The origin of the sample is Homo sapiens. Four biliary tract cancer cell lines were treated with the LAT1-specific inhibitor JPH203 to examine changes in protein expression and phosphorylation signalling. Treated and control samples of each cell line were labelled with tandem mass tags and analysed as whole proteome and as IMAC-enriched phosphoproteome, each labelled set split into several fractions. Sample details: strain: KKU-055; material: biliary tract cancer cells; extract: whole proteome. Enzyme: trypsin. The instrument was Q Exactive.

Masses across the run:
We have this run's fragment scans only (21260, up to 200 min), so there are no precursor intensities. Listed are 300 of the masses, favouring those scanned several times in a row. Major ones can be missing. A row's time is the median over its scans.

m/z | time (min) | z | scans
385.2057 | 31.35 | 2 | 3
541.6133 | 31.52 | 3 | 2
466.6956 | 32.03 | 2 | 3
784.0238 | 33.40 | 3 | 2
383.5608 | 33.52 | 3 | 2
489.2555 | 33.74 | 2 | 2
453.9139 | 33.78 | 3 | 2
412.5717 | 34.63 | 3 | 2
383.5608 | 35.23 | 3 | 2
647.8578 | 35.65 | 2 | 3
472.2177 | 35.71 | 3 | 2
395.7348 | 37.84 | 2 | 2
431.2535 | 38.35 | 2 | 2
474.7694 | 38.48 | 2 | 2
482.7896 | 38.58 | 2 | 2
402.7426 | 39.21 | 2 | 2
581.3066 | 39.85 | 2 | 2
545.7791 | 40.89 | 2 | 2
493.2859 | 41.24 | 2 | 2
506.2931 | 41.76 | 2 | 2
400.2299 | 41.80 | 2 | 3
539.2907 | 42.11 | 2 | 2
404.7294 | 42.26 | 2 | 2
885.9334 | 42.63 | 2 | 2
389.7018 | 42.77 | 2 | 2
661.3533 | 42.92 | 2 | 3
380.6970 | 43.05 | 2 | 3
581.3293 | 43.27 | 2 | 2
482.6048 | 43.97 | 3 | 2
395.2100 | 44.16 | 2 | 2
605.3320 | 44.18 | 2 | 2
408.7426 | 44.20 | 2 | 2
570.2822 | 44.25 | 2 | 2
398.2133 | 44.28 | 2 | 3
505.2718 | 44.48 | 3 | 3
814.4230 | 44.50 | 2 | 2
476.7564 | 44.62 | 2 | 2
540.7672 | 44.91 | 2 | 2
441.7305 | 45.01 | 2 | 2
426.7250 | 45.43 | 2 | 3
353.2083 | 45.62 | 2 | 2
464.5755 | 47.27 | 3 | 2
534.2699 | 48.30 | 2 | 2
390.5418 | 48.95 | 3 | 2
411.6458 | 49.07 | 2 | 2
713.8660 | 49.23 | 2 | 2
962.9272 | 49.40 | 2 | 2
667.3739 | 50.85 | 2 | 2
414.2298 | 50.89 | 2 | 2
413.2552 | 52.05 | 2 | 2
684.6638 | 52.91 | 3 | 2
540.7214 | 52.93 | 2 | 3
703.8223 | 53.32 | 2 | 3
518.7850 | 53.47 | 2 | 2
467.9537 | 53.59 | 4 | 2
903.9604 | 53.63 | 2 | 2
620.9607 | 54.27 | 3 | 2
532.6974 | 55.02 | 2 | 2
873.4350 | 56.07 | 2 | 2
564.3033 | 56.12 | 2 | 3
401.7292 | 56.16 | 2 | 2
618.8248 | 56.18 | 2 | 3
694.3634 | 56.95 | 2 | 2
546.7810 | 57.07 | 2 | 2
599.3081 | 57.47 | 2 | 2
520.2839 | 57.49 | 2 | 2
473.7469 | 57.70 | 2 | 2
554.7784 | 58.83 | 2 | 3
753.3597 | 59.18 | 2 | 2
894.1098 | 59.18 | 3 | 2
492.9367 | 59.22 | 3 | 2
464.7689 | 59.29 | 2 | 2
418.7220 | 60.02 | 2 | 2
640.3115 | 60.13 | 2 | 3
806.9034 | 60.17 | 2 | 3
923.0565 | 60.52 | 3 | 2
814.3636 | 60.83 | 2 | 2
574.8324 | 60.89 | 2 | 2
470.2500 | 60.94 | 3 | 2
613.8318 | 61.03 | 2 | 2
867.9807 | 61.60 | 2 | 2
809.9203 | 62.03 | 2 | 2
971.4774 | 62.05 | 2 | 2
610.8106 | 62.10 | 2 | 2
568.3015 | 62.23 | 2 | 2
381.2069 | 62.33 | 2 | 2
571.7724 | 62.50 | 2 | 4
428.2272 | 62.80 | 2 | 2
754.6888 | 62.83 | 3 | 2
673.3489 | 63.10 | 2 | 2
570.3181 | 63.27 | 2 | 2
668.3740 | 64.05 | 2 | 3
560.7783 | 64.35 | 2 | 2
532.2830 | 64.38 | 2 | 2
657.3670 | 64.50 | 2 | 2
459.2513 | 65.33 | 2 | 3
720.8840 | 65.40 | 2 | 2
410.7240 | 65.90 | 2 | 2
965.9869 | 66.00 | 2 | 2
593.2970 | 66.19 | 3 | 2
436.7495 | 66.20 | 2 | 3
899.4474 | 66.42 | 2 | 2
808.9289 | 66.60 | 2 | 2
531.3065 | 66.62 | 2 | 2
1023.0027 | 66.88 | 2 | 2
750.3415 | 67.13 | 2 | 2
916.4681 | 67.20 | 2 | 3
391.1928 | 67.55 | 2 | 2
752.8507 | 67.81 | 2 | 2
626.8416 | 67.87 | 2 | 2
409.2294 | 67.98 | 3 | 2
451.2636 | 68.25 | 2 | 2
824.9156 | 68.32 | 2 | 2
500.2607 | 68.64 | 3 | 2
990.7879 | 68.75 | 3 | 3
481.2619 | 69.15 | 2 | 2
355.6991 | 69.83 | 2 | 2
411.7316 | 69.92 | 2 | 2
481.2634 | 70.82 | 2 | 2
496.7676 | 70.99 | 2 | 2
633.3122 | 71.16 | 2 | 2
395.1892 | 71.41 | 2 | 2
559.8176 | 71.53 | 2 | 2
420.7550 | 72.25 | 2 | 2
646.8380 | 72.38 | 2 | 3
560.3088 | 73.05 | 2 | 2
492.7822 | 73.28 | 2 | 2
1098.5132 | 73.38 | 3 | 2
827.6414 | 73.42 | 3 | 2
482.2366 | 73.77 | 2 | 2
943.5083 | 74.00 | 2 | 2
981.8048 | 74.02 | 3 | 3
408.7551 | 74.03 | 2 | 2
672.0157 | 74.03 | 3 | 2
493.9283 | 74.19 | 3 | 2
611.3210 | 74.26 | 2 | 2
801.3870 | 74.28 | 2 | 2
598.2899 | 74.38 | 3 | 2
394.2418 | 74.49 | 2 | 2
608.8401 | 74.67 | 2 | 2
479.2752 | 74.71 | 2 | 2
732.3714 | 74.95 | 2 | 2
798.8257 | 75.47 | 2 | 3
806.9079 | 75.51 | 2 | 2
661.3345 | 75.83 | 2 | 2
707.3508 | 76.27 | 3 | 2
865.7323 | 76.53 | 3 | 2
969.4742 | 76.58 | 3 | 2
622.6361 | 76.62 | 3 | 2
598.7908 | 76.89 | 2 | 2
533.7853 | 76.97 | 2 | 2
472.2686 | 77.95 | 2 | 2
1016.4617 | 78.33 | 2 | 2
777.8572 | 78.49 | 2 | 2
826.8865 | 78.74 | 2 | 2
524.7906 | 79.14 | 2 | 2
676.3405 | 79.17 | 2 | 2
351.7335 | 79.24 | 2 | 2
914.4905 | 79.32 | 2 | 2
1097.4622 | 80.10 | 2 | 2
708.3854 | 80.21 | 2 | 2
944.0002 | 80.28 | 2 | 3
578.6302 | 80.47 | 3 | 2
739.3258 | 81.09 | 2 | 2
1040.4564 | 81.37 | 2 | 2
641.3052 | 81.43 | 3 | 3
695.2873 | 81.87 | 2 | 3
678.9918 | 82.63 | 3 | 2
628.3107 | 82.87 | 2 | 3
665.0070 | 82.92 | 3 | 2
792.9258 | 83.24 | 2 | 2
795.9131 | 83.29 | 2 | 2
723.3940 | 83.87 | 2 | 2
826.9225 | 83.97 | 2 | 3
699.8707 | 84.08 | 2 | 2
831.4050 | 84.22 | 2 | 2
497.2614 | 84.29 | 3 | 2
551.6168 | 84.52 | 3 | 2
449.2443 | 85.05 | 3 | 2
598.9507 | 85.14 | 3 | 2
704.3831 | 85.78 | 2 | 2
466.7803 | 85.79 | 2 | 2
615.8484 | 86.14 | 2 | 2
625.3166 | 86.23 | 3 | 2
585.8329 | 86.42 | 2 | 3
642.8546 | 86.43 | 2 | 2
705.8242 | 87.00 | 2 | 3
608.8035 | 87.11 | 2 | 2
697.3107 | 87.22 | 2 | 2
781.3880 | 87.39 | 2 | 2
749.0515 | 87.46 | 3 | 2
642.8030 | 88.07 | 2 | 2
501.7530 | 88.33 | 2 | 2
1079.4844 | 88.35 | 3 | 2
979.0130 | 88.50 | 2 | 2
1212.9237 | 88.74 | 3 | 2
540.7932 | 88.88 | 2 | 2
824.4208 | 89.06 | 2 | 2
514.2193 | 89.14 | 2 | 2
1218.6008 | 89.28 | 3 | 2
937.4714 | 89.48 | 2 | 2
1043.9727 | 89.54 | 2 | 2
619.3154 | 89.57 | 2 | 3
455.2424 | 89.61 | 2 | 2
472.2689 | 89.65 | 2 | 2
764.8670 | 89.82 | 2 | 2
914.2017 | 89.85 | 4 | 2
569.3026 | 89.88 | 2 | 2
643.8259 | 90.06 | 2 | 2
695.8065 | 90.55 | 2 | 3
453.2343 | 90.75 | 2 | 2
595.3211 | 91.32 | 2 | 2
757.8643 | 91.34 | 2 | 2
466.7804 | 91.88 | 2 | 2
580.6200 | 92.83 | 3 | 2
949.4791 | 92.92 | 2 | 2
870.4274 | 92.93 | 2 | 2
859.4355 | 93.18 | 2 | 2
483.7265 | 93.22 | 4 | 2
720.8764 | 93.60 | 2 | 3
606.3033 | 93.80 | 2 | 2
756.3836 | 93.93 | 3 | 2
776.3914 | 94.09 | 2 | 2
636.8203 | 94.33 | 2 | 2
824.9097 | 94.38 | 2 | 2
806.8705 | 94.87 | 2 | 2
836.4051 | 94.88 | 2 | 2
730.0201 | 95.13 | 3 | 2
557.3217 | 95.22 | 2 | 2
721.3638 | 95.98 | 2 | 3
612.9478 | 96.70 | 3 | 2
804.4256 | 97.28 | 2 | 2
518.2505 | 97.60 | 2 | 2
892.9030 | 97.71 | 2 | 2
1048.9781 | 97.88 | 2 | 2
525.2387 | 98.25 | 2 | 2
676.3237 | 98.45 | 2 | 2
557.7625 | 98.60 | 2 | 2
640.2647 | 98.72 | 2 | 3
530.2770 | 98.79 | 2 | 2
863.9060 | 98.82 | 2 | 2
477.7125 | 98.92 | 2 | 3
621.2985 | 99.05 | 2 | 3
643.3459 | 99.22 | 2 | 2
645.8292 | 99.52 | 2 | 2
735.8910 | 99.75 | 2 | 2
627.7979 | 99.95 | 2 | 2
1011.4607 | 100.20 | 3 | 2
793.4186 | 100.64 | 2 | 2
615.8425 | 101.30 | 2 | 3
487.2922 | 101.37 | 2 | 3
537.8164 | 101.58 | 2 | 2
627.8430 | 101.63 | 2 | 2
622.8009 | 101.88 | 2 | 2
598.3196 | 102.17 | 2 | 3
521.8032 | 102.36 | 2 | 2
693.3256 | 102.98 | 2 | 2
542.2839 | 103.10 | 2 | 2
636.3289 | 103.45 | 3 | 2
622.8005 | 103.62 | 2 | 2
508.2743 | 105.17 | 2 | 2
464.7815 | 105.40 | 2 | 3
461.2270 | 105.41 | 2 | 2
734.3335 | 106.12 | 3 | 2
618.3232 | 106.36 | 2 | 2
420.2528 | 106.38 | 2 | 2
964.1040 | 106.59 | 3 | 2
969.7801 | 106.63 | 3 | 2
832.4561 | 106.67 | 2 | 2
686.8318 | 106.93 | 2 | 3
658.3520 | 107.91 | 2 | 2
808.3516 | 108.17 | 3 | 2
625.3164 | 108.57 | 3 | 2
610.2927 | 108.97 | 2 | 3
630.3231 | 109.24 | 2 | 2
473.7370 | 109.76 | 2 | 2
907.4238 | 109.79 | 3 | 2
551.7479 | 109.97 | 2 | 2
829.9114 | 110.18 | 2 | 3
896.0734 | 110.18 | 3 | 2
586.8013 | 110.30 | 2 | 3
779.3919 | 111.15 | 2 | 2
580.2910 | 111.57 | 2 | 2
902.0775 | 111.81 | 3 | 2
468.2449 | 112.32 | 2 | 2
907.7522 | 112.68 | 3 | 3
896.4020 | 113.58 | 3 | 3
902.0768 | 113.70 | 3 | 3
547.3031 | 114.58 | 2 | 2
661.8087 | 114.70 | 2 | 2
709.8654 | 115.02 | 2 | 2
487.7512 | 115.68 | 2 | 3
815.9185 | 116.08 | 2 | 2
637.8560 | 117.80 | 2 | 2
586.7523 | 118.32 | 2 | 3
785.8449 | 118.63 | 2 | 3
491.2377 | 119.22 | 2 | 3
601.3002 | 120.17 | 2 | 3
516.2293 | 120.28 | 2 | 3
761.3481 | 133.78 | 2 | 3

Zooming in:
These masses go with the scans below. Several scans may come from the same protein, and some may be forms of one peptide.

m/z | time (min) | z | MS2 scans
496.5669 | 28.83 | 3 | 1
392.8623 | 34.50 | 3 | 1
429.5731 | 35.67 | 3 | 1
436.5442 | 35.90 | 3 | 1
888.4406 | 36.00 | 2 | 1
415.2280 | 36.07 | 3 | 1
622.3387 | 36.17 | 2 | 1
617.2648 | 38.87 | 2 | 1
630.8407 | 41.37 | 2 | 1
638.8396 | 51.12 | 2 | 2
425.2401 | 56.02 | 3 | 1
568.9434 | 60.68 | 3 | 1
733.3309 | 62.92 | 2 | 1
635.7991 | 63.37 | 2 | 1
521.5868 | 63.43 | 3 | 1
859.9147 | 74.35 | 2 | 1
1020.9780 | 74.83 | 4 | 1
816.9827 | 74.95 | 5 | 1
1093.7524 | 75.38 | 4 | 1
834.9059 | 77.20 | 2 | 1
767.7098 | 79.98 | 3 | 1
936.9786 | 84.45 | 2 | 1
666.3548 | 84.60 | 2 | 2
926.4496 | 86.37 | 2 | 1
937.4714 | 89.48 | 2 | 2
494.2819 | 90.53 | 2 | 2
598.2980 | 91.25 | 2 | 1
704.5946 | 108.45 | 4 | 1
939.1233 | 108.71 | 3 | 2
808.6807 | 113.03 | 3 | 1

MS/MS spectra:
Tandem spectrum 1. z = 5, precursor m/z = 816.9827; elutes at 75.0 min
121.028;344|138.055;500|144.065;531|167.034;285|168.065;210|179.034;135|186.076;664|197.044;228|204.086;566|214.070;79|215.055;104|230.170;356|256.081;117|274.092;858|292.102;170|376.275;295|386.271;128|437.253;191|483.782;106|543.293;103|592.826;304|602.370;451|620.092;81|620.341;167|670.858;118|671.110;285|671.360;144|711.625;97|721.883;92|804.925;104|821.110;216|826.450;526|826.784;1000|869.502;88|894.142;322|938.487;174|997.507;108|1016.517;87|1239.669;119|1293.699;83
Peptide call: [+229.1629]-RVPSEAPPTEVPDRDPEK[+229.1629] + O-linked sugar of composition HexNAc2Hex2NeuAc3 (+1603.551 Da) (site open) 0.90
Source protein: Dystroglycan 1 (DAG1, Q14118)
Peak labels:
- HexNAc fragment oxonium, 138.055
- HexNAc fragment oxonium, 144.065
- HexNAc-2H2O oxonium, 168.065
- HexNAc-H2O oxonium, 186.076
- HexNAc oxonium, 204.086
- cleaved tag, 230.170
- NeuAc-H2O oxonium, 274.092
- NeuAc oxonium, 292.102
- y1, 376.275
- b1, 386.271
- y5^2+, 437.253
- b7^2+, 483.782
- y7^2+, 543.293
- y8^2+, 592.826
- y3, 602.370
- Y0^4+, 620.092
- Y0^4+ iso1, 620.341
- Y1^4+, 670.858
- Y1^4+ iso1, 671.110
- Y1^4+ iso2, 671.360
- y12^2+, 804.925
- Y0^3+, 826.450
- Y0^3+ iso1, 826.784
- b6, 869.502
- Y1^3+, 894.142
- b15^2+, 938.487
- b10, 1293.699

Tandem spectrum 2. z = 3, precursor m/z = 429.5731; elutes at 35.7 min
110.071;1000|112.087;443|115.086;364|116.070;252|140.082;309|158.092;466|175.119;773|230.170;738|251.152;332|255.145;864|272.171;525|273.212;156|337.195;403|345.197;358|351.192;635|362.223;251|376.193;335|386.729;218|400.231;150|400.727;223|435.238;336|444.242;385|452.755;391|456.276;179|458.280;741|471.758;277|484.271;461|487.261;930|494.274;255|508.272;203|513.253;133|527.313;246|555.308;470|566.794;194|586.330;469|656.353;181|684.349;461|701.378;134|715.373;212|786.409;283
Peptide call: [+229.1629]-N[+0.9840]RAEVSQPR 0.99
Source protein: Ubiquitin-like modifier-activating enzyme 1 (UBA1, P22314)
Peak labels:
- immonium R-NH3, 112.087
- y1-NH3, 158.092
- y1, 175.119
- cleaved tag, 230.170
- b2^2+, 251.152
- y2-NH3, 255.145
- y2, 272.171
- b1, 345.197
- b4^2+, 351.192
- y3, 400.231
- b5^2+, 400.727
- b6-H2O^2+, 435.238
- b6^2+, 444.242
- y8^2+, 471.758
- b2-NH3, 484.271
- y4, 487.261
- b7^2+, 508.272
- b3-NH3, 555.308
- y5, 586.330
- b4-NH3, 684.349
- b4, 701.378
- y6, 715.373
- y7, 786.409

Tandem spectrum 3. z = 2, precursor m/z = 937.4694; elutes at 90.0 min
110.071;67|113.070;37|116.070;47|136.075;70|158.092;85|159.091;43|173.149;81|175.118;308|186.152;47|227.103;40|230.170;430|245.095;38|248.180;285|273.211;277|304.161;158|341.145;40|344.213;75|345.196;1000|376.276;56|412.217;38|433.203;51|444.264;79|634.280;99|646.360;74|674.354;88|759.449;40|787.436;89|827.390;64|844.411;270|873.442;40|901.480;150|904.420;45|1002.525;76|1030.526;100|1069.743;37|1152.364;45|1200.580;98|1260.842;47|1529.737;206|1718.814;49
Peptide call: [+229.1629]-N[+0.9840]VTELNEPLSNEER 0.99
Source protein: 14-3-3 protein gamma (YWHAG, P61981)
Peak labels:
- y1-NH3, 158.092
- y1, 175.118
- internal EP, 227.103
- cleaved tag, 230.170
- y2, 304.161
- internal NEP, 341.145
- b1, 345.196
- internal PLSN, 412.217
- y3, 433.203
- b2, 444.264
- y5, 634.280
- a4, 646.360
- b4, 674.354
- b5, 787.436
- y7-NH3, 827.390
- y7, 844.411
- b6, 901.480
- a7, 1002.525
- b7, 1030.526
- y10, 1200.580
- y13, 1529.737

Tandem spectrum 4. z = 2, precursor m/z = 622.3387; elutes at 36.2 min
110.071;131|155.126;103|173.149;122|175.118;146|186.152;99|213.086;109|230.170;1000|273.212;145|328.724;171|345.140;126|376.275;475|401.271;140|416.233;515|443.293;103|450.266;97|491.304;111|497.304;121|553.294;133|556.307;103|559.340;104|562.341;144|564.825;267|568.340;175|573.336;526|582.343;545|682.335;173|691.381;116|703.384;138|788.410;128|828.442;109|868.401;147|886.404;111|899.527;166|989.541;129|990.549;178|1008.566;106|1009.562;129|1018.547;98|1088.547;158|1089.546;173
Peptide call: [+229.1629]-ADHEADK[+229.1629] 0.99
Source protein: Rho-associated protein kinase 2 (ROCK2, O75116)
Peak labels:
- immonium H, 110.071
- cleaved tag, 230.170
- a1, 273.212
- y1, 376.275
- b2, 416.233
- y2, 491.304
- b3, 553.294
- y3, 562.341
- b4, 682.335
- y4, 691.381
- y5, 828.442
- b6, 868.401

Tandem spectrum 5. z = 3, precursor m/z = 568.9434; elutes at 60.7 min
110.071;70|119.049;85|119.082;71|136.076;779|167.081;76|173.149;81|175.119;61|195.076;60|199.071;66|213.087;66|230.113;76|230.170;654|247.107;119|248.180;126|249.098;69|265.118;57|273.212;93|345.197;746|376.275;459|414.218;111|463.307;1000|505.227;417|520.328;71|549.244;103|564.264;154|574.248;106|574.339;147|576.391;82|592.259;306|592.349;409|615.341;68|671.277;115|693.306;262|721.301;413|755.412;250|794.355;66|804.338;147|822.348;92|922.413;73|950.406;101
Peptide call: [+229.1629]-N[+0.9840]C[+57.0215]SETQYESK[+229.1629] 0.99
Source protein: 14-3-3 protein gamma (YWHAG, P61981)
Peak labels:
- immonium Y, 136.076
- internal TQ, 230.113
- cleaved tag, 230.170
- b1, 345.197
- y1, 376.275
- y2, 463.307
- b2, 505.227
- a3, 564.264
- b3-H2O, 574.248
- y3-H2O, 574.339
- b3, 592.259
- y3, 592.349
- a4, 693.306
- b4, 721.301
- y4, 755.412
- a5, 794.355
- b5-H2O, 804.338
- b5, 822.348
- a6, 922.413
- b6, 950.406

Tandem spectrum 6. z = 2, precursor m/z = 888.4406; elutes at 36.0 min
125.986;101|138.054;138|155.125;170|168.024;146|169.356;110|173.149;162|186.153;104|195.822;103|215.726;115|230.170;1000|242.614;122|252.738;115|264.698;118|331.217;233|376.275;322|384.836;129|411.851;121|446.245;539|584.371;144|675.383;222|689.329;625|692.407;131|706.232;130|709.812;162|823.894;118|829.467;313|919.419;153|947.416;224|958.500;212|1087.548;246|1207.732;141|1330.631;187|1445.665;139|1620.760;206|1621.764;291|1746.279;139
Peptide call: [+229.1629]-TDQDEEHC[+57.0215]RK[+229.1629] 0.99
Source protein: Proteasomal ubiquitin receptor ADRM1 (ADRM1, Q16186)
Peak labels:
- cleaved tag, 230.170
- b1, 331.217
- y1, 376.275
- b2, 446.245
- y3-NH3, 675.383
- b4, 689.329
- y3, 692.407
- y4, 829.467
- a6, 919.419
- b6, 947.416
- y5, 958.500
- y6, 1087.548
- y8, 1330.631
- y9, 1445.665

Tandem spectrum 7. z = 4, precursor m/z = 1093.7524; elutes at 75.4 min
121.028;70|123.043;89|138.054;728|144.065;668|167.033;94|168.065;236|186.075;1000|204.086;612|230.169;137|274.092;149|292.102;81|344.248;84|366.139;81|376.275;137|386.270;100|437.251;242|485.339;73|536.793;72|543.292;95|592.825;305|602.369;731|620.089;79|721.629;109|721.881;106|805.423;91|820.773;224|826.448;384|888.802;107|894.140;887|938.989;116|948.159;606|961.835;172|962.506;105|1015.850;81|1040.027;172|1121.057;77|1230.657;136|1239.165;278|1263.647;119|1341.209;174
Peptide call: [+229.1629]-RVPSEAPPTEVPDRDPEK[+229.1629], carrying O-linked sugar of composition HexNAc2Hex2NeuAc4 (+1894.646 Da) at an undetermined site 0.90
Source protein: Dystroglycan 1 (DAG1, Q14118)
Peak labels:
- HexNAc fragment oxonium, 138.054
- HexNAc fragment oxonium, 144.065
- HexNAc-2H2O oxonium, 168.065
- HexNAc-H2O oxonium, 186.075
- HexNAc oxonium, 204.086
- cleaved tag, 230.169
- NeuAc-H2O oxonium, 274.092
- NeuAc oxonium, 292.102
- HexHexNAc oxonium, 366.139
- y1, 376.275
- b1, 386.270
- y5^2+, 437.251
- b2, 485.339
- y7^2+, 543.292
- y8^2+, 592.825
- y3, 602.369
- Y0^4+, 620.089
- Y0^3+, 826.448
- Y1^3+, 894.140
- Y0^2+, 1239.165

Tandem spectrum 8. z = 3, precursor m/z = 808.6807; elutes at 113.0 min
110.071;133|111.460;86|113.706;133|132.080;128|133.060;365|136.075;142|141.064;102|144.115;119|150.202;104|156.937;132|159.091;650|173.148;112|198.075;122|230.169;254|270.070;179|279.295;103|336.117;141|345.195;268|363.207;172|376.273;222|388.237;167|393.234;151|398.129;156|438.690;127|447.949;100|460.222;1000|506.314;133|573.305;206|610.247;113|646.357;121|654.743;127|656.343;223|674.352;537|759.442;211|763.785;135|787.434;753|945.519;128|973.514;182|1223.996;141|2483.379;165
Peptide call: [+229.1629]-DN[+0.9840]LTLWTSDQQDDDGGEGNN 0.90
Source protein: 14-3-3 protein gamma (YWHAG, P61981)
Peak labels:
- y1, 133.060
- immonium W, 159.091
- cleaved tag, 230.169
- b1, 345.195
- b2, 460.222
- b3, 573.305
- a4, 646.357
- b4-H2O, 656.343
- b4, 674.352
- a5, 759.442
- b5, 787.434
- a6, 945.519
- b6, 973.514

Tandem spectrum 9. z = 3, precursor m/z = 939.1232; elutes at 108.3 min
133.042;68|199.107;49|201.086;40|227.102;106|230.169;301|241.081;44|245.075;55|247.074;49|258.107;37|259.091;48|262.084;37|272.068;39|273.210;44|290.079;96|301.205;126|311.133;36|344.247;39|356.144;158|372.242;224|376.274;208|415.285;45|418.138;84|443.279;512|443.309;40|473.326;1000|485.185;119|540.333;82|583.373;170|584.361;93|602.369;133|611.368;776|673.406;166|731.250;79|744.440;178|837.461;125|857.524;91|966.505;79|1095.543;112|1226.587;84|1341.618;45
Peptide call: [+229.1629]-AAAPAPEEEMDEC[+57.0215]EQALAAEPK[+229.1629] 0.99
Source protein: Elongation factor 1-gamma (EEF1G, P26641)
Peak labels:
- immonium C(cam), 133.042
- internal PE-CO, 199.107
- internal AE, 201.086
- internal PE, 227.102
- cleaved tag, 230.169
- internal EE-H2O, 241.081
- internal DE, 245.075
- internal MD, 247.074
- internal EQ, 258.107
- internal EE, 259.091
- internal EC[+57.0215]-CO, 262.084
- internal EC[+57.0215]-H2O, 272.068
- a1, 273.210
- internal EC[+57.0215], 290.079
- b1, 301.205
- a2, 344.247
- internal PEE, 356.144
- b2, 372.242
- y1, 376.274
- a3, 415.285
- internal C[+57.0215]EQ, 418.138
- b3, 443.279
- y2, 473.326
- internal PEEE, 485.185
- b4, 540.333
- a5, 583.373
- y3-H2O, 584.361
- y3, 602.369
- b5, 611.368
- y4, 673.406
- internal PEEEMD, 731.250
- y5, 744.440
- b7, 837.461
- y6, 857.524
- b8, 966.505
- b9, 1095.543
- b10, 1226.587
- b11, 1341.618

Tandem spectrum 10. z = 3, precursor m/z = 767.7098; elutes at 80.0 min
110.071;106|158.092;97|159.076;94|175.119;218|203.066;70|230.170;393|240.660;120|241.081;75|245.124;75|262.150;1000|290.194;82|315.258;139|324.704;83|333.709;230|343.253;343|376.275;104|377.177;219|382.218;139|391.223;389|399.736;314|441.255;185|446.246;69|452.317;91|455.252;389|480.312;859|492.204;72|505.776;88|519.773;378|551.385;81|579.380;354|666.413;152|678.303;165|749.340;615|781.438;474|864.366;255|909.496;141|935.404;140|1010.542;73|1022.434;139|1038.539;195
Peptide call: [+229.1629]-IHVSDQELQSAN[+0.9840]ASVDDSR 0.99
Source protein: Ubiquitin-like modifier-activating enzyme 1 (UBA1, P22314)
Peak labels:
- immonium H, 110.071
- y1-NH3, 158.092
- internal SA, 159.076
- y1, 175.119
- internal SD, 203.066
- cleaved tag, 230.170
- b2^2+, 240.660
- y2-NH3, 245.124
- y2, 262.150
- b3^2+, 290.194
- a1, 315.258
- b4-H2O^2+, 324.704
- b4^2+, 333.709
- b1, 343.253
- y3, 377.177
- b5-H2O^2+, 382.218
- b5^2+, 391.223
- b6-H2O^2+, 446.246
- a2, 452.317
- b6^2+, 455.252
- b2, 480.312
- y4, 492.204
- b7^2+, 519.773
- a3, 551.385
- b3, 579.380
- b4, 666.413
- y6, 678.303
- y7, 749.340
- b5, 781.438
- y8, 864.366
- b6, 909.496
- y9, 935.404
- a7, 1010.542
- y10, 1022.434
- b7, 1038.539

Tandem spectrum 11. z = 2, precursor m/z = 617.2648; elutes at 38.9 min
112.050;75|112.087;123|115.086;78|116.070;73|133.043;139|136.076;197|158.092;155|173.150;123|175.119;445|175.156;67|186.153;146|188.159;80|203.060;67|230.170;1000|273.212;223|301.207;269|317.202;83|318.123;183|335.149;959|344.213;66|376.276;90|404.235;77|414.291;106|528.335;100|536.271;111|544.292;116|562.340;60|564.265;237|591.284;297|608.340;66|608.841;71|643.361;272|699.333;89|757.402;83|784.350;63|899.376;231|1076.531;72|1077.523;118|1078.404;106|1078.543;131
Peptide call: [+229.1629]-SSC[+57.0215]YGDC[+57.0215]R 0.99
Source protein: Isoform 2 of Tetratricopeptide repeat protein 17 (TTC17, Q96AE7-2) (or a close relative)
Peak labels:
- immonium R-NH3, 112.087
- immonium C(cam), 133.043
- immonium Y, 136.076
- y1-NH3, 158.092
- y1, 175.119
- cleaved tag, 230.170
- b1, 317.202
- y2-NH3, 318.123
- y2, 335.149
- b2, 404.235
- a3, 536.271
- b3, 564.265
- b5, 784.350
- b6, 899.376
Likely co-fragmented peptide: [+229.1629]-AINDNTNSR, 2+, precursor 617.32. Ions: b2 414.291, b3 528.335, y5 591.284, b4 643.361, b5 757.402

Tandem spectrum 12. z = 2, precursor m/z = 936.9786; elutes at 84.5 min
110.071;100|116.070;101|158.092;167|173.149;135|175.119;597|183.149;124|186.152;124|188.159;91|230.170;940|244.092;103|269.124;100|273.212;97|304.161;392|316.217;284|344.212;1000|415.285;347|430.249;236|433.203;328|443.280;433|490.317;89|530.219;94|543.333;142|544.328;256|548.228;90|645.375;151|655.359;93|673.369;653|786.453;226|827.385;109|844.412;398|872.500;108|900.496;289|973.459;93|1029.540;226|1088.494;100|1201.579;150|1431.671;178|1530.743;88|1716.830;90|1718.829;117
Relative to scan 3, the neutral mass is about 0.98 Da lighter. Shared peaks include that scan's y1, y2, y3 and y7. Shifted by that mass: that scan's b1 to 344.212, b2 to 443.280, b4 to 673.369, b5 to 786.453, b6 to 900.496.
Peptide call: [+229.1629]-NVTELNEPLSNEER 0.99
Source protein: 14-3-3 protein gamma (YWHAG, P61981)
Peak labels:
- y1-NH3, 158.092
- y1, 175.119
- cleaved tag, 230.170
- internal NE, 244.092
- y2, 304.161
- a1, 316.217
- b1, 344.212
- a2, 415.285
- y3, 433.203
- b2, 443.280
- y4-NH3, 530.219
- b3, 544.328
- a4, 645.375
- b4-H2O, 655.359
- b4, 673.369
- b5, 786.453
- y7-NH3, 827.385
- y7, 844.412
- a6, 872.500
- b6, 900.496
- y8, 973.459
- b7, 1029.540

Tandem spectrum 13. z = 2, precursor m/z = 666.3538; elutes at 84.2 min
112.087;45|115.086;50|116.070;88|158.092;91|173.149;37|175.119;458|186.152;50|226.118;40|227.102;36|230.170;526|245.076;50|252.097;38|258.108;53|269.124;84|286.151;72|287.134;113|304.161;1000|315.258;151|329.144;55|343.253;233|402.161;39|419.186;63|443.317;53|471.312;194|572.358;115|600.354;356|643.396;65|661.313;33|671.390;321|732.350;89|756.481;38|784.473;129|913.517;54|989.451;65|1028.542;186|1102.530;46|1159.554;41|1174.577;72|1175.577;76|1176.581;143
Peptide call: [+229.1629]-LQEALEDER 0.99
Source protein: Switch-associated protein 70 (SWAP70, Q9UH65)
Peak labels:
- immonium R-NH3, 112.087
- y1-NH3, 158.092
- y1, 175.119
- cleaved tag, 230.170
- internal ED, 245.076
- internal QE, 258.108
- y2-H2O, 286.151
- y2-NH3, 287.134
- y2, 304.161
- a1, 315.258
- internal QEA, 329.144
- b1, 343.253
- y3-NH3, 402.161
- y3, 419.186
- a2, 443.317
- b2, 471.312
- a3, 572.358
- b3, 600.354
- a4, 643.396
- y5, 661.313
- b4, 671.390
- y6, 732.350
- a5, 756.481
- b5, 784.473
- b6, 913.517
- y8, 989.451
- b7, 1028.542

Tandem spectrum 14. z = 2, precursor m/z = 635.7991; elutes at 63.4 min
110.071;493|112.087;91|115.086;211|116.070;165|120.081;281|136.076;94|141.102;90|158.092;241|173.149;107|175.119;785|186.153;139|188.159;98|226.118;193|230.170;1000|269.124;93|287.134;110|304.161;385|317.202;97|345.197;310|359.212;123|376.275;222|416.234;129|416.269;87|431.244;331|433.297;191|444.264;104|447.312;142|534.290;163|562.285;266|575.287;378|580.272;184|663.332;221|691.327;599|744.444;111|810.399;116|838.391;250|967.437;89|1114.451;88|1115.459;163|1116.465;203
Peptide call: [+229.1629]-SNMEFEER 0.99
Source protein: High mobility group protein 20A (HMG20A, Q9NP66)
Peak labels:
- immonium R-NH3, 112.087
- immonium F, 120.081
- y1-NH3, 158.092
- y1, 175.119
- cleaved tag, 230.170
- y2-NH3, 287.134
- y2, 304.161
- b1, 317.202
- b2, 431.244
- a3, 534.290
- b3, 562.285
- y4, 580.272
- a4, 663.332
- b4, 691.327
- a5, 810.399
- b5, 838.391
- b6, 967.437

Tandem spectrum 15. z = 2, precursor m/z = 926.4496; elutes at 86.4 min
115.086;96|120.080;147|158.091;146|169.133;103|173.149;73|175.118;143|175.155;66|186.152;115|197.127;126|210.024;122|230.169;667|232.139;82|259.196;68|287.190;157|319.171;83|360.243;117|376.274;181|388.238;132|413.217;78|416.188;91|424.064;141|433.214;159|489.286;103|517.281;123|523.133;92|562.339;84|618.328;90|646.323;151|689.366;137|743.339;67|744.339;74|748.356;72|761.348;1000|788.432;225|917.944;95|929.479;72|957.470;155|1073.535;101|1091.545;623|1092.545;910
Peptide call: [+229.1629]-GTEEDPVFSVENSGR 0.99
Source protein: Isoform 2 of Tetratricopeptide repeat protein 17 (TTC17, Q96AE7-2)
Peak labels:
- immonium F, 120.080
- y1-NH3, 158.091
- internal PV-CO, 169.133
- y1, 175.118
- internal PV, 197.127
- cleaved tag, 230.169
- y2, 232.139
- a1, 259.196
- b1, 287.190
- y3, 319.171
- a2, 360.243
- b2, 388.238
- y4-NH3, 416.188
- y4, 433.214
- a3, 489.286
- b3, 517.281
- a4, 618.328
- b4, 646.323
- b5-H2O, 743.339
- y7, 748.356
- b5, 761.348
- a7, 929.479
- b7, 957.470
- y10-H2O, 1073.535
- y10, 1091.545

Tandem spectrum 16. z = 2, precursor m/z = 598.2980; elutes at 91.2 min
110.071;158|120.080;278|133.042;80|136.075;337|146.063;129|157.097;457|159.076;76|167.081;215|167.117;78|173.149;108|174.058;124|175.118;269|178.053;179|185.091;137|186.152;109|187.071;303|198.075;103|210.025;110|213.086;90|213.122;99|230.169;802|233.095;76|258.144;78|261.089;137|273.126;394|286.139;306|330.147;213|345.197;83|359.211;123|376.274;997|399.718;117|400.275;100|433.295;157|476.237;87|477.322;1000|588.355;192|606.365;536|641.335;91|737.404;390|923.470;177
Peptide call: [+42.0106]-MVGEMETK[+229.1629] 0.99
Source protein: Isoform 2 of KH domain-containing RNA-binding protein QKI (QKI, Q96PU8-3) (or a close relative)
Peak labels:
- a1, 146.063
- internal VG, 157.097
- internal GE-CO, 159.076
- b1, 174.058
- internal GE, 187.071
- cleaved tag, 230.169
- internal EM-CO, 233.095
- internal EM, 261.089
- b2, 273.126
- internal VGE, 286.139
- b3, 330.147
- y1, 376.274
- y2, 477.322
- y3-H2O, 588.355
- y3, 606.365
- y4, 737.404
- y6, 923.470

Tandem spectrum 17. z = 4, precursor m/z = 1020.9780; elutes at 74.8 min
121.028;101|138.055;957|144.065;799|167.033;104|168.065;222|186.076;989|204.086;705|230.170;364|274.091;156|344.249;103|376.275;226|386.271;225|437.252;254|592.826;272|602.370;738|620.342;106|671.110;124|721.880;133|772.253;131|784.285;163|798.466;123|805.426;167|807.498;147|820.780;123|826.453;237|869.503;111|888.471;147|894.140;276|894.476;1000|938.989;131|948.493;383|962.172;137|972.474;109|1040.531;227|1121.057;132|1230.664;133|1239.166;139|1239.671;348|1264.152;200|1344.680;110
Peptide call: [+229.1629]-RVPSEAPPTEVPDRDPEK[+229.1629] + O-linked sugar of composition HexNAc2Hex2NeuAc3 (+1603.551 Da) (site open) 0.90
Source protein: Dystroglycan 1 (DAG1, Q14118)
Peak labels:
- HexNAc fragment oxonium, 138.055
- HexNAc fragment oxonium, 144.065
- HexNAc-2H2O oxonium, 168.065
- HexNAc-H2O oxonium, 186.076
- HexNAc oxonium, 204.086
- cleaved tag, 230.170
- NeuAc-H2O oxonium, 274.091
- y1, 376.275
- b1, 386.271
- y5^2+, 437.252
- y8^2+, 592.826
- y3, 602.370
- b5, 798.466
- Y0^3+, 826.453
- b6, 869.503
- Y1^3+, 894.140
- Y0^2+, 1239.166
- Y0^2+ iso1, 1239.671

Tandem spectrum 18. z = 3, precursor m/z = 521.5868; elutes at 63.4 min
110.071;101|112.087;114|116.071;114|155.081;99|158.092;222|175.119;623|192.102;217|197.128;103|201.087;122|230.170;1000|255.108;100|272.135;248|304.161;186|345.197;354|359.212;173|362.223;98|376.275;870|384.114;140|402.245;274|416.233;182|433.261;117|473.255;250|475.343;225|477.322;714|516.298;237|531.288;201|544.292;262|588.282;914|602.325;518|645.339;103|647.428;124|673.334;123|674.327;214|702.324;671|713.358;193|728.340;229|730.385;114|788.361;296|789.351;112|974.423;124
Peptide call: [+229.1629]-DQDNMQAELNR 0.99
Source protein: Kinesin-1 heavy chain (KIF5B, P33176)
Peak labels:
- immonium R-NH3, 112.087
- y1-NH3, 158.092
- y1, 175.119
- internal AE, 201.087
- cleaved tag, 230.170
- y2-NH3, 272.135
- b1, 345.197
- y3, 402.245
- b2, 473.255
- y4, 531.288
- b3, 588.282
- y5, 602.325
- a4, 674.327
- b4, 702.324
- y6-NH3, 713.358
- y6, 730.385

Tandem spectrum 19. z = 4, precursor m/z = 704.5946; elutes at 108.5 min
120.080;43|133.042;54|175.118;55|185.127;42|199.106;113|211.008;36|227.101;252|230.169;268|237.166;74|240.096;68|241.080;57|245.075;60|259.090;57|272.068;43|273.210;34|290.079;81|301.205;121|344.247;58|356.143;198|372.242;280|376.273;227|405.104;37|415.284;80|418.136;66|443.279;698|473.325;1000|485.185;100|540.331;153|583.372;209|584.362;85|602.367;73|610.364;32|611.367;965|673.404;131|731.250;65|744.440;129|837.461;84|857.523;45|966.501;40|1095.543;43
Same neutral mass as scan 9, at another charge and at about the same time. Shared peaks include scan 9's b8, b9, y1, y2, y3, y4, y5 and y6.
Peptide call: [+229.1629]-AAAPAPEEEMDEC[+57.0215]EQALAAEPK[+229.1629] 0.99
Source protein: Elongation factor 1-gamma (EEF1G, P26641)
Peak labels:
- immonium C(cam), 133.042
- internal AL, 185.127
- internal PE-CO, 199.106
- internal PE, 227.101
- cleaved tag, 230.169
- y2^2+, 237.166
- internal EE-H2O, 241.080
- internal DE, 245.075
- internal EE, 259.090
- internal EC[+57.0215]-H2O, 272.068
- a1, 273.210
- internal EC[+57.0215], 290.079
- b1, 301.205
- a2, 344.247
- internal PEE, 356.143
- b2, 372.242
- y1, 376.273
- internal DEC[+57.0215], 405.104
- a3, 415.284
- internal C[+57.0215]EQ, 418.136
- b3, 443.279
- y2, 473.325
- internal PEEE, 485.185
- b4, 540.331
- a5, 583.372
- y3-H2O, 584.362
- y3, 602.367
- b5, 611.367
- y4, 673.404
- internal PEEEMD, 731.250
- y5, 744.440
- b7, 837.461
- y6, 857.523
- b8, 966.501
- b9, 1095.543

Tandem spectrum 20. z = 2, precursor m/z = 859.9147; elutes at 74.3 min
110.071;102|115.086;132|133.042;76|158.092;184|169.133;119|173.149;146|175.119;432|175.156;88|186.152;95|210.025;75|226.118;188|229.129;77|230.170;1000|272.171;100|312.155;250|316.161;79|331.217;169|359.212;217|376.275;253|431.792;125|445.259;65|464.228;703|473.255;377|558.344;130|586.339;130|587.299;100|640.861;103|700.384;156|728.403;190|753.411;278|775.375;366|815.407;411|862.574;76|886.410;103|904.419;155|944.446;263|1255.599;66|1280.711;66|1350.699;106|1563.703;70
Peptide call: [+229.1629]-ENINDEPVDMSAR 0.99
Source protein: Transcriptional repressor p66-beta (GATAD2B, Q8WXI9)
Peak labels:
- y1-NH3, 158.092
- y1, 175.119
- y2-NH3, 229.129
- cleaved tag, 230.170
- internal PVD, 312.155
- y3-NH3, 316.161
- a1, 331.217
- b1, 359.212
- a2, 445.259
- y4, 464.228
- b2, 473.255
- a3, 558.344
- b3, 586.339
- b4, 700.384
- y7, 775.375
- b5, 815.407
- y8-H2O, 886.410
- y8, 904.419
- b6, 944.446
- b9, 1255.599

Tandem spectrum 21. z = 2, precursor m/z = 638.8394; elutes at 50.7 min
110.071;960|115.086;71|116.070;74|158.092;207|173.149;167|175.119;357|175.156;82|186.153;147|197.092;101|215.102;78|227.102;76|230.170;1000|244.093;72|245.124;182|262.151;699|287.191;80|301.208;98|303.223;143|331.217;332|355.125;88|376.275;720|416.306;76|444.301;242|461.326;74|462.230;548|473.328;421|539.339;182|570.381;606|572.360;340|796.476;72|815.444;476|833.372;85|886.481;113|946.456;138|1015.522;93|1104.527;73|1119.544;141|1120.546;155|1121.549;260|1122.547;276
Peptide call: [+229.1629]-TLQQN[+0.9840]AESR 0.99
Source protein: BAG family molecular chaperone regulator 2 (BAG2, O95816)
Peak labels:
- y1-NH3, 158.092
- y1, 175.119
- cleaved tag, 230.170
- y2-NH3, 245.124
- y2, 262.151
- a1, 303.223
- b1, 331.217
- a2, 416.306
- b2, 444.301
- y4, 462.230
- b3, 572.360
- b5, 815.444
- y7, 833.372
- b6, 886.481
- y8, 946.456
- b7, 1015.522

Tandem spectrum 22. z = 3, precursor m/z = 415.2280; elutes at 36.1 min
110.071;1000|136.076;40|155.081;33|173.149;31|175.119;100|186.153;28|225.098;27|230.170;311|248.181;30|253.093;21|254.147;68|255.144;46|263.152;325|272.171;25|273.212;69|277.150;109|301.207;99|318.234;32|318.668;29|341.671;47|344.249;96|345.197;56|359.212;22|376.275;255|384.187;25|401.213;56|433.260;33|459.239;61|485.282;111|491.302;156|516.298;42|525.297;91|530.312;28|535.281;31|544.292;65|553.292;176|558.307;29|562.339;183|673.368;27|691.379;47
Same neutral mass as scan 4, in a different charge state and at about the same time. Shared peaks include that scan's b3, y1, y2, y3 and y4.
Peptide call: [+229.1629]-ADHEADK[+229.1629] 0.98
Source protein: Rho-associated protein kinase 2 (ROCK2, O75116)
Peak labels:
- immonium H, 110.071
- internal DH-CO, 225.098
- cleaved tag, 230.170
- internal DH, 253.093
- a1, 273.212
- b3^2+, 277.150
- b1, 301.207
- b4^2+, 341.671
- y1, 376.275
- y2, 491.302
- a3, 525.297
- b3-H2O, 535.281
- b3, 553.292
- y3, 562.339
- y4-H2O, 673.368
- y4, 691.379

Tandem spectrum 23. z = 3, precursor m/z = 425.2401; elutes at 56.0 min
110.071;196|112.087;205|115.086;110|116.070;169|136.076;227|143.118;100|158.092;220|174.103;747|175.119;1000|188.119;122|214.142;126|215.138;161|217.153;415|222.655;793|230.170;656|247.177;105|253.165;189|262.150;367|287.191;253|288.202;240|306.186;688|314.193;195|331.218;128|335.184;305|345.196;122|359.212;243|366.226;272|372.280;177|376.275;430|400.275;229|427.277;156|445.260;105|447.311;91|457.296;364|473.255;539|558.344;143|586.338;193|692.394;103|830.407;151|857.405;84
Peptide call: [+229.1629]-GLGEEDIRR 0.99
Source protein: Atypical kinase COQ8B, mitochondrial (COQ8B, Q96D53)
Peak labels:
- immonium R-NH3, 112.087
- y1-NH3, 158.092
- y1, 175.119
- y3-NH3^2+, 214.142
- y3^2+, 222.655
- cleaved tag, 230.170
- b1, 287.191
- y2-NH3, 314.193
- y2, 331.218
- a2, 372.280
- b2, 400.275
- y3-NH3, 427.277
- b3, 457.296
- a4, 558.344
- b4, 586.338
- b6, 830.407
- y7-NH3, 857.405

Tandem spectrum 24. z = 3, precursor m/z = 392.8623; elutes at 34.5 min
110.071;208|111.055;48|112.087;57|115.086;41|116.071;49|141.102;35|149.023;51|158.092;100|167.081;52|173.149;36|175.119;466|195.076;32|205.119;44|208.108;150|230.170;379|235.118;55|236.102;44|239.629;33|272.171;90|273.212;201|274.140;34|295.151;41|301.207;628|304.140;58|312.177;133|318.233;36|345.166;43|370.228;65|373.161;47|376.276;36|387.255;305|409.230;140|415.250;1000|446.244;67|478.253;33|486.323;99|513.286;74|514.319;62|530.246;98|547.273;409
Peptide call: [+229.1629]-ANVSS[+79.9663]PHR 0.95
Source protein: Proteasome inhibitor PI31 subunit (PSMF1, Q92530)
Peak labels:
- immonium H, 110.071
- immonium R-NH3, 112.087
- y1-NH3, 158.092
- y1, 175.119
- y3^2+, 205.119
- cleaved tag, 230.170
- internal PH, 235.118
- y4-H3PO4^2+, 239.629
- a1, 273.212
- y2-NH3, 295.151
- b1, 301.207
- y2, 312.177
- a2, 387.255
- y3, 409.230
- b2, 415.250
- y4-H3PO4, 478.253
- a3, 486.323
- b3, 514.319

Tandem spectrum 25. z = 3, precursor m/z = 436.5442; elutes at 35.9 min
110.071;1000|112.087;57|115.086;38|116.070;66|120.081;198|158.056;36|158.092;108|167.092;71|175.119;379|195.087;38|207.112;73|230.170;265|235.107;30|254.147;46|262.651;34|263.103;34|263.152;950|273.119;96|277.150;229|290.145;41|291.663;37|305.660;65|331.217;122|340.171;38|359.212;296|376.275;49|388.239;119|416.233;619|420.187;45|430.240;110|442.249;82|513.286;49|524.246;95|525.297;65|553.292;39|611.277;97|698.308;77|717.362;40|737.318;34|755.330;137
Peptide call: [+229.1629]-EGHGSSSFDR 0.99
Source protein: Pre-mRNA-splicing factor 38B (PRPF38B, Q5VTL8)
Peak labels:
- immonium H, 110.071
- immonium R-NH3, 112.087
- immonium F, 120.081
- y1-NH3, 158.092
- internal GH-CO, 167.092
- y1, 175.119
- internal GH, 195.087
- internal SF-CO, 207.112
- cleaved tag, 230.170
- internal SF, 235.107
- internal FD, 263.103
- y2-NH3, 273.119
- b3^2+, 277.150
- y2, 290.145
- b4^2+, 305.660
- a1, 331.217
- b5-H2O^2+, 340.171
- b1, 359.212
- a2, 388.239
- b2, 416.233
- y3-NH3, 420.187
- y4, 524.246
- a3, 525.297
- b3, 553.292
- y5, 611.277
- y6, 698.308
- y7-H2O, 737.318
- y7, 755.330

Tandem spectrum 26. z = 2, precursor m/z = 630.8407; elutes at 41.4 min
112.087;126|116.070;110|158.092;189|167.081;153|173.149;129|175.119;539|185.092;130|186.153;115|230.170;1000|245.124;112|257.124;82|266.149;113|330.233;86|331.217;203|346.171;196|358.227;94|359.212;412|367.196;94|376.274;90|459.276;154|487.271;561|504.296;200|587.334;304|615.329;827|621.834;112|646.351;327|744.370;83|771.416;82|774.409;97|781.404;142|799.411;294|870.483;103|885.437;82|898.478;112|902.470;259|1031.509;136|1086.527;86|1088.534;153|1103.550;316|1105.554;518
Peptide call: [+229.1629]-EQQPSVTSR 0.99
Source protein: DnaJ homolog subfamily B member 2 (DNAJB2, P25686)
Peak labels:
- immonium R-NH3, 112.087
- y1-NH3, 158.092
- internal PS-H2O, 167.081
- y1, 175.119
- internal PS, 185.092
- cleaved tag, 230.170
- y2-NH3, 245.124
- internal QQ, 257.124
- y5-H2O^2+, 266.149
- a1, 331.217
- y3-NH3, 346.171
- b1, 359.212
- a2, 459.276
- b2, 487.271
- a3, 587.334
- b3, 615.329
- prec-H2O^2+, 621.834
- y6, 646.351
- a5, 771.416
- y7, 774.409
- b5-H2O, 781.404
- b5, 799.411
- a6, 870.483
- y8-NH3, 885.437
- b6, 898.478
- y8, 902.470

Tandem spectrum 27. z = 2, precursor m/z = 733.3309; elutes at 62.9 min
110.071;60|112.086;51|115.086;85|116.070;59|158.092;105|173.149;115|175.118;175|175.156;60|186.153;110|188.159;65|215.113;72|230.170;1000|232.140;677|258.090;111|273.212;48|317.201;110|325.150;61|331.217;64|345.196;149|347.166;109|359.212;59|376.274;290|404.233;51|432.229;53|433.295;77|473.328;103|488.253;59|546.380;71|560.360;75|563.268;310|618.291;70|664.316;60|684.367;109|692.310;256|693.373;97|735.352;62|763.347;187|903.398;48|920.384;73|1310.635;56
Peptide call: [+229.1629]-SMDEAPC[+57.0215]VN[+0.9840]GR 0.99
Source protein: F-box only protein 42 (FBXO42, Q6P3S6)
Peak labels:
- immonium R-NH3, 112.086
- y1-NH3, 158.092
- y1, 175.118
- y2-NH3, 215.113
- cleaved tag, 230.170
- y2, 232.140
- b1, 317.201
- y3, 347.166
- b3, 563.268
- a4, 664.316
- b4, 692.310
- a5, 735.352
- b5, 763.347
- y8, 903.398

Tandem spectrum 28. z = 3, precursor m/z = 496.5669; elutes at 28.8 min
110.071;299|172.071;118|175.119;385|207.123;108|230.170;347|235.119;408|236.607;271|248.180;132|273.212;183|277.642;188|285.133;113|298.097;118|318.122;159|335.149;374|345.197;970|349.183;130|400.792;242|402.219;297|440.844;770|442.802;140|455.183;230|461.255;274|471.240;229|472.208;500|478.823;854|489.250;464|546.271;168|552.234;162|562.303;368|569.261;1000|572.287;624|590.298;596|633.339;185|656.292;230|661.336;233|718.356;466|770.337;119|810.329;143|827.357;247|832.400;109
Peptide call: [+229.1629]-N[+0.9840]GSTAGNSPHC[+57.0215]R 0.99
Source protein: DnaJ homolog subfamily B member 14 (DNAJB14, Q8TBM8)
Peak labels:
- immonium H, 110.071
- internal GN, 172.071
- y1, 175.119
- internal PH-CO, 207.123
- cleaved tag, 230.170
- internal PH, 235.119
- y3^2+, 236.607
- y4^2+, 285.133
- internal HC[+57.0215], 298.097
- y2-NH3, 318.122
- y2, 335.149
- b1, 345.197
- b2, 402.219
- y3-NH3, 455.183
- a3, 461.255
- b3-H2O, 471.240
- y3, 472.208
- b3, 489.250
- y4-NH3, 552.234
- a4, 562.303
- y4, 569.261
- b4-H2O, 572.287
- b4, 590.298
- a5, 633.339
- y5, 656.292
- b5, 661.336
- b6, 718.356
- y6, 770.337
- y7-NH3, 810.329
- y7, 827.357
- b7, 832.400

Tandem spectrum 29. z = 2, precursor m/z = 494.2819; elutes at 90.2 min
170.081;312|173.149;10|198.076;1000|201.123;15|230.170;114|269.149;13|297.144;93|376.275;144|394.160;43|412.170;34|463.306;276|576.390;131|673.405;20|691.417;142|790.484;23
Peptide call: no confident match

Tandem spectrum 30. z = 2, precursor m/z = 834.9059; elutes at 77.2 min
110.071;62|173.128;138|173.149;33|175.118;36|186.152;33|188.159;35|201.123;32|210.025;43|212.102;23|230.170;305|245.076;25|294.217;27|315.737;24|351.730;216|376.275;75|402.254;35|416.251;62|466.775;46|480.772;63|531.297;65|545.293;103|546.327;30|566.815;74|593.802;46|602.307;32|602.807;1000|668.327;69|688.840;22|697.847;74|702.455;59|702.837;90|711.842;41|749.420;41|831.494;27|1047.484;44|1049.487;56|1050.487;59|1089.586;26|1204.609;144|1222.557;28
Peptide call: [+229.1629]-K[+229.1629]DEEEDMSLD 0.98
Source protein: Proteasomal ubiquitin receptor ADRM1 (ADRM1, Q16186)
Peak labels:
- internal SL-CO, 173.128
- internal SL, 201.123
- cleaved tag, 230.170
- internal DE, 245.076
- b5^2+, 545.293
- b6-H2O^2+, 593.802
- b6^2+, 602.807
- b7^2+, 668.327
- b2, 702.455
- b8-H2O^2+, 702.837
- b8^2+, 711.842
- b3, 831.494
- b5, 1089.586
- b6, 1204.609

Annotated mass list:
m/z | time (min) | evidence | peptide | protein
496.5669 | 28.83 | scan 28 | [+229.1629]-N[+0.9840]GSTAGNSPHC[+57.0215]R | DNAJB14
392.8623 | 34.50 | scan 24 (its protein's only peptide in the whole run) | [+229.1629]-ANVSS[+79.9663]PHR | PSMF1 (rests on one peptide)
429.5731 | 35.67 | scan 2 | [+229.1629]-N[+0.9840]RAEVSQPR | UBA1
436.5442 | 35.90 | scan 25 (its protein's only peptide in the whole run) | [+229.1629]-EGHGSSSFDR | PRPF38B (rests on one peptide)
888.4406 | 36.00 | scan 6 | [+229.1629]-TDQDEEHC[+57.0215]RK[+229.1629] | ADRM1
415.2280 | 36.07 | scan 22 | [+229.1629]-ADHEADK[+229.1629] | ROCK2
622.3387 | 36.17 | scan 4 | [+229.1629]-ADHEADK[+229.1629] | ROCK2
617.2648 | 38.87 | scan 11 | [+229.1629]-SSC[+57.0215]YGDC[+57.0215]R | TTC17 (or a close relative)
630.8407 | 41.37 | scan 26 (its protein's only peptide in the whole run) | [+229.1629]-EQQPSVTSR | DNAJB2 (rests on one peptide)
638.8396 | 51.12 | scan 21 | [+229.1629]-TLQQN[+0.9840]AESR | BAG2
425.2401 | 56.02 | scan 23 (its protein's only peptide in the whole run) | [+229.1629]-GLGEEDIRR | COQ8B (rests on one peptide)
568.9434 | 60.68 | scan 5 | [+229.1629]-N[+0.9840]C[+57.0215]SETQYESK[+229.1629] | YWHAG
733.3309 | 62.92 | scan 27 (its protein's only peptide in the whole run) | [+229.1629]-SMDEAPC[+57.0215]VN[+0.9840]GR | FBXO42 (rests on one peptide)
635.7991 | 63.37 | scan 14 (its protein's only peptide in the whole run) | [+229.1629]-SNMEFEER | HMG20A (rests on one peptide)
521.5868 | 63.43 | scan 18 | [+229.1629]-DQDNMQAELNR | KIF5B
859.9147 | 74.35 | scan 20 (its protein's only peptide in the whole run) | [+229.1629]-ENINDEPVDMSAR | GATAD2B (rests on one peptide)
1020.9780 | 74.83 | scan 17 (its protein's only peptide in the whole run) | [+229.1629]-RVPSEAPPTEVPDRDPEK[+229.1629] + O-linked sugar of composition HexNAc2Hex2NeuAc3 (+1603.551 Da) (site open) | DAG1 (rests on one peptide)
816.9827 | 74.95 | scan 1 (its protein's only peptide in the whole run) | [+229.1629]-RVPSEAPPTEVPDRDPEK[+229.1629] and O-linked sugar of composition HexNAc2Hex2NeuAc3 (+1603.551 Da), position not fixed by the fragments | DAG1 (rests on one peptide)
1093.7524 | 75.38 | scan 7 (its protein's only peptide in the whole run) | [+229.1629]-RVPSEAPPTEVPDRDPEK[+229.1629] + O-linked sugar of composition HexNAc2Hex2NeuAc4 (+1894.646 Da) (site open) | DAG1 (rests on one peptide)
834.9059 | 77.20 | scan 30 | [+229.1629]-K[+229.1629]DEEEDMSLD | ADRM1
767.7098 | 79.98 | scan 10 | [+229.1629]-IHVSDQELQSAN[+0.9840]ASVDDSR | UBA1
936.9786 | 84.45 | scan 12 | [+229.1629]-NVTELNEPLSNEER | YWHAG
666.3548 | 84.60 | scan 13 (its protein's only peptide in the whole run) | [+229.1629]-LQEALEDER | SWAP70 (rests on one peptide)
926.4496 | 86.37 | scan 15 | [+229.1629]-GTEEDPVFSVENSGR | TTC17
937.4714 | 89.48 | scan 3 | [+229.1629]-N[+0.9840]VTELNEPLSNEER | YWHAG
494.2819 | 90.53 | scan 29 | no label | -
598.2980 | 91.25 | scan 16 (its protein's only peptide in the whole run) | [+42.0106]-MVGEMETK[+229.1629] | QKI (or a close relative) (rests on one peptide)
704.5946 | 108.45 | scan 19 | [+229.1629]-AAAPAPEEEMDEC[+57.0215]EQALAAEPK[+229.1629] | EEF1G
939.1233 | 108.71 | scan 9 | [+229.1629]-AAAPAPEEEMDEC[+57.0215]EQALAAEPK[+229.1629] | EEF1G
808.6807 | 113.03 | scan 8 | [+229.1629]-DN[+0.9840]LTLWTSDQQDDDGGEGNN | YWHAG

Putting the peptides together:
- Scans 2 and 10: 2 peptides of Ubiquitin-like modifier-activating enzyme 1 (UBA1, P22314). These scans cover residues 126-134 and 807-825 of its 1058 residues.
- Scans 3, 5, 8 and 12: 3 peptides of 14-3-3 protein gamma (YWHAG, P61981). These scans cover residues 29-42, 111-120 and 228-247 of its 247 residues.
- Scans 6 and 30: 2 peptides of Proteasomal ubiquitin receptor ADRM1 (ADRM1, Q16186). These scans cover residues 114-123 and 398-407 of its 407 residues.
- Scans 11 and 15: 2 peptides of Isoform 2 of Tetratricopeptide repeat protein 17 (TTC17, Q96AE7-2). These scans cover residues 785-799 and 878-885 of its 956 residues. 1 of the peptides could also come from a close relative.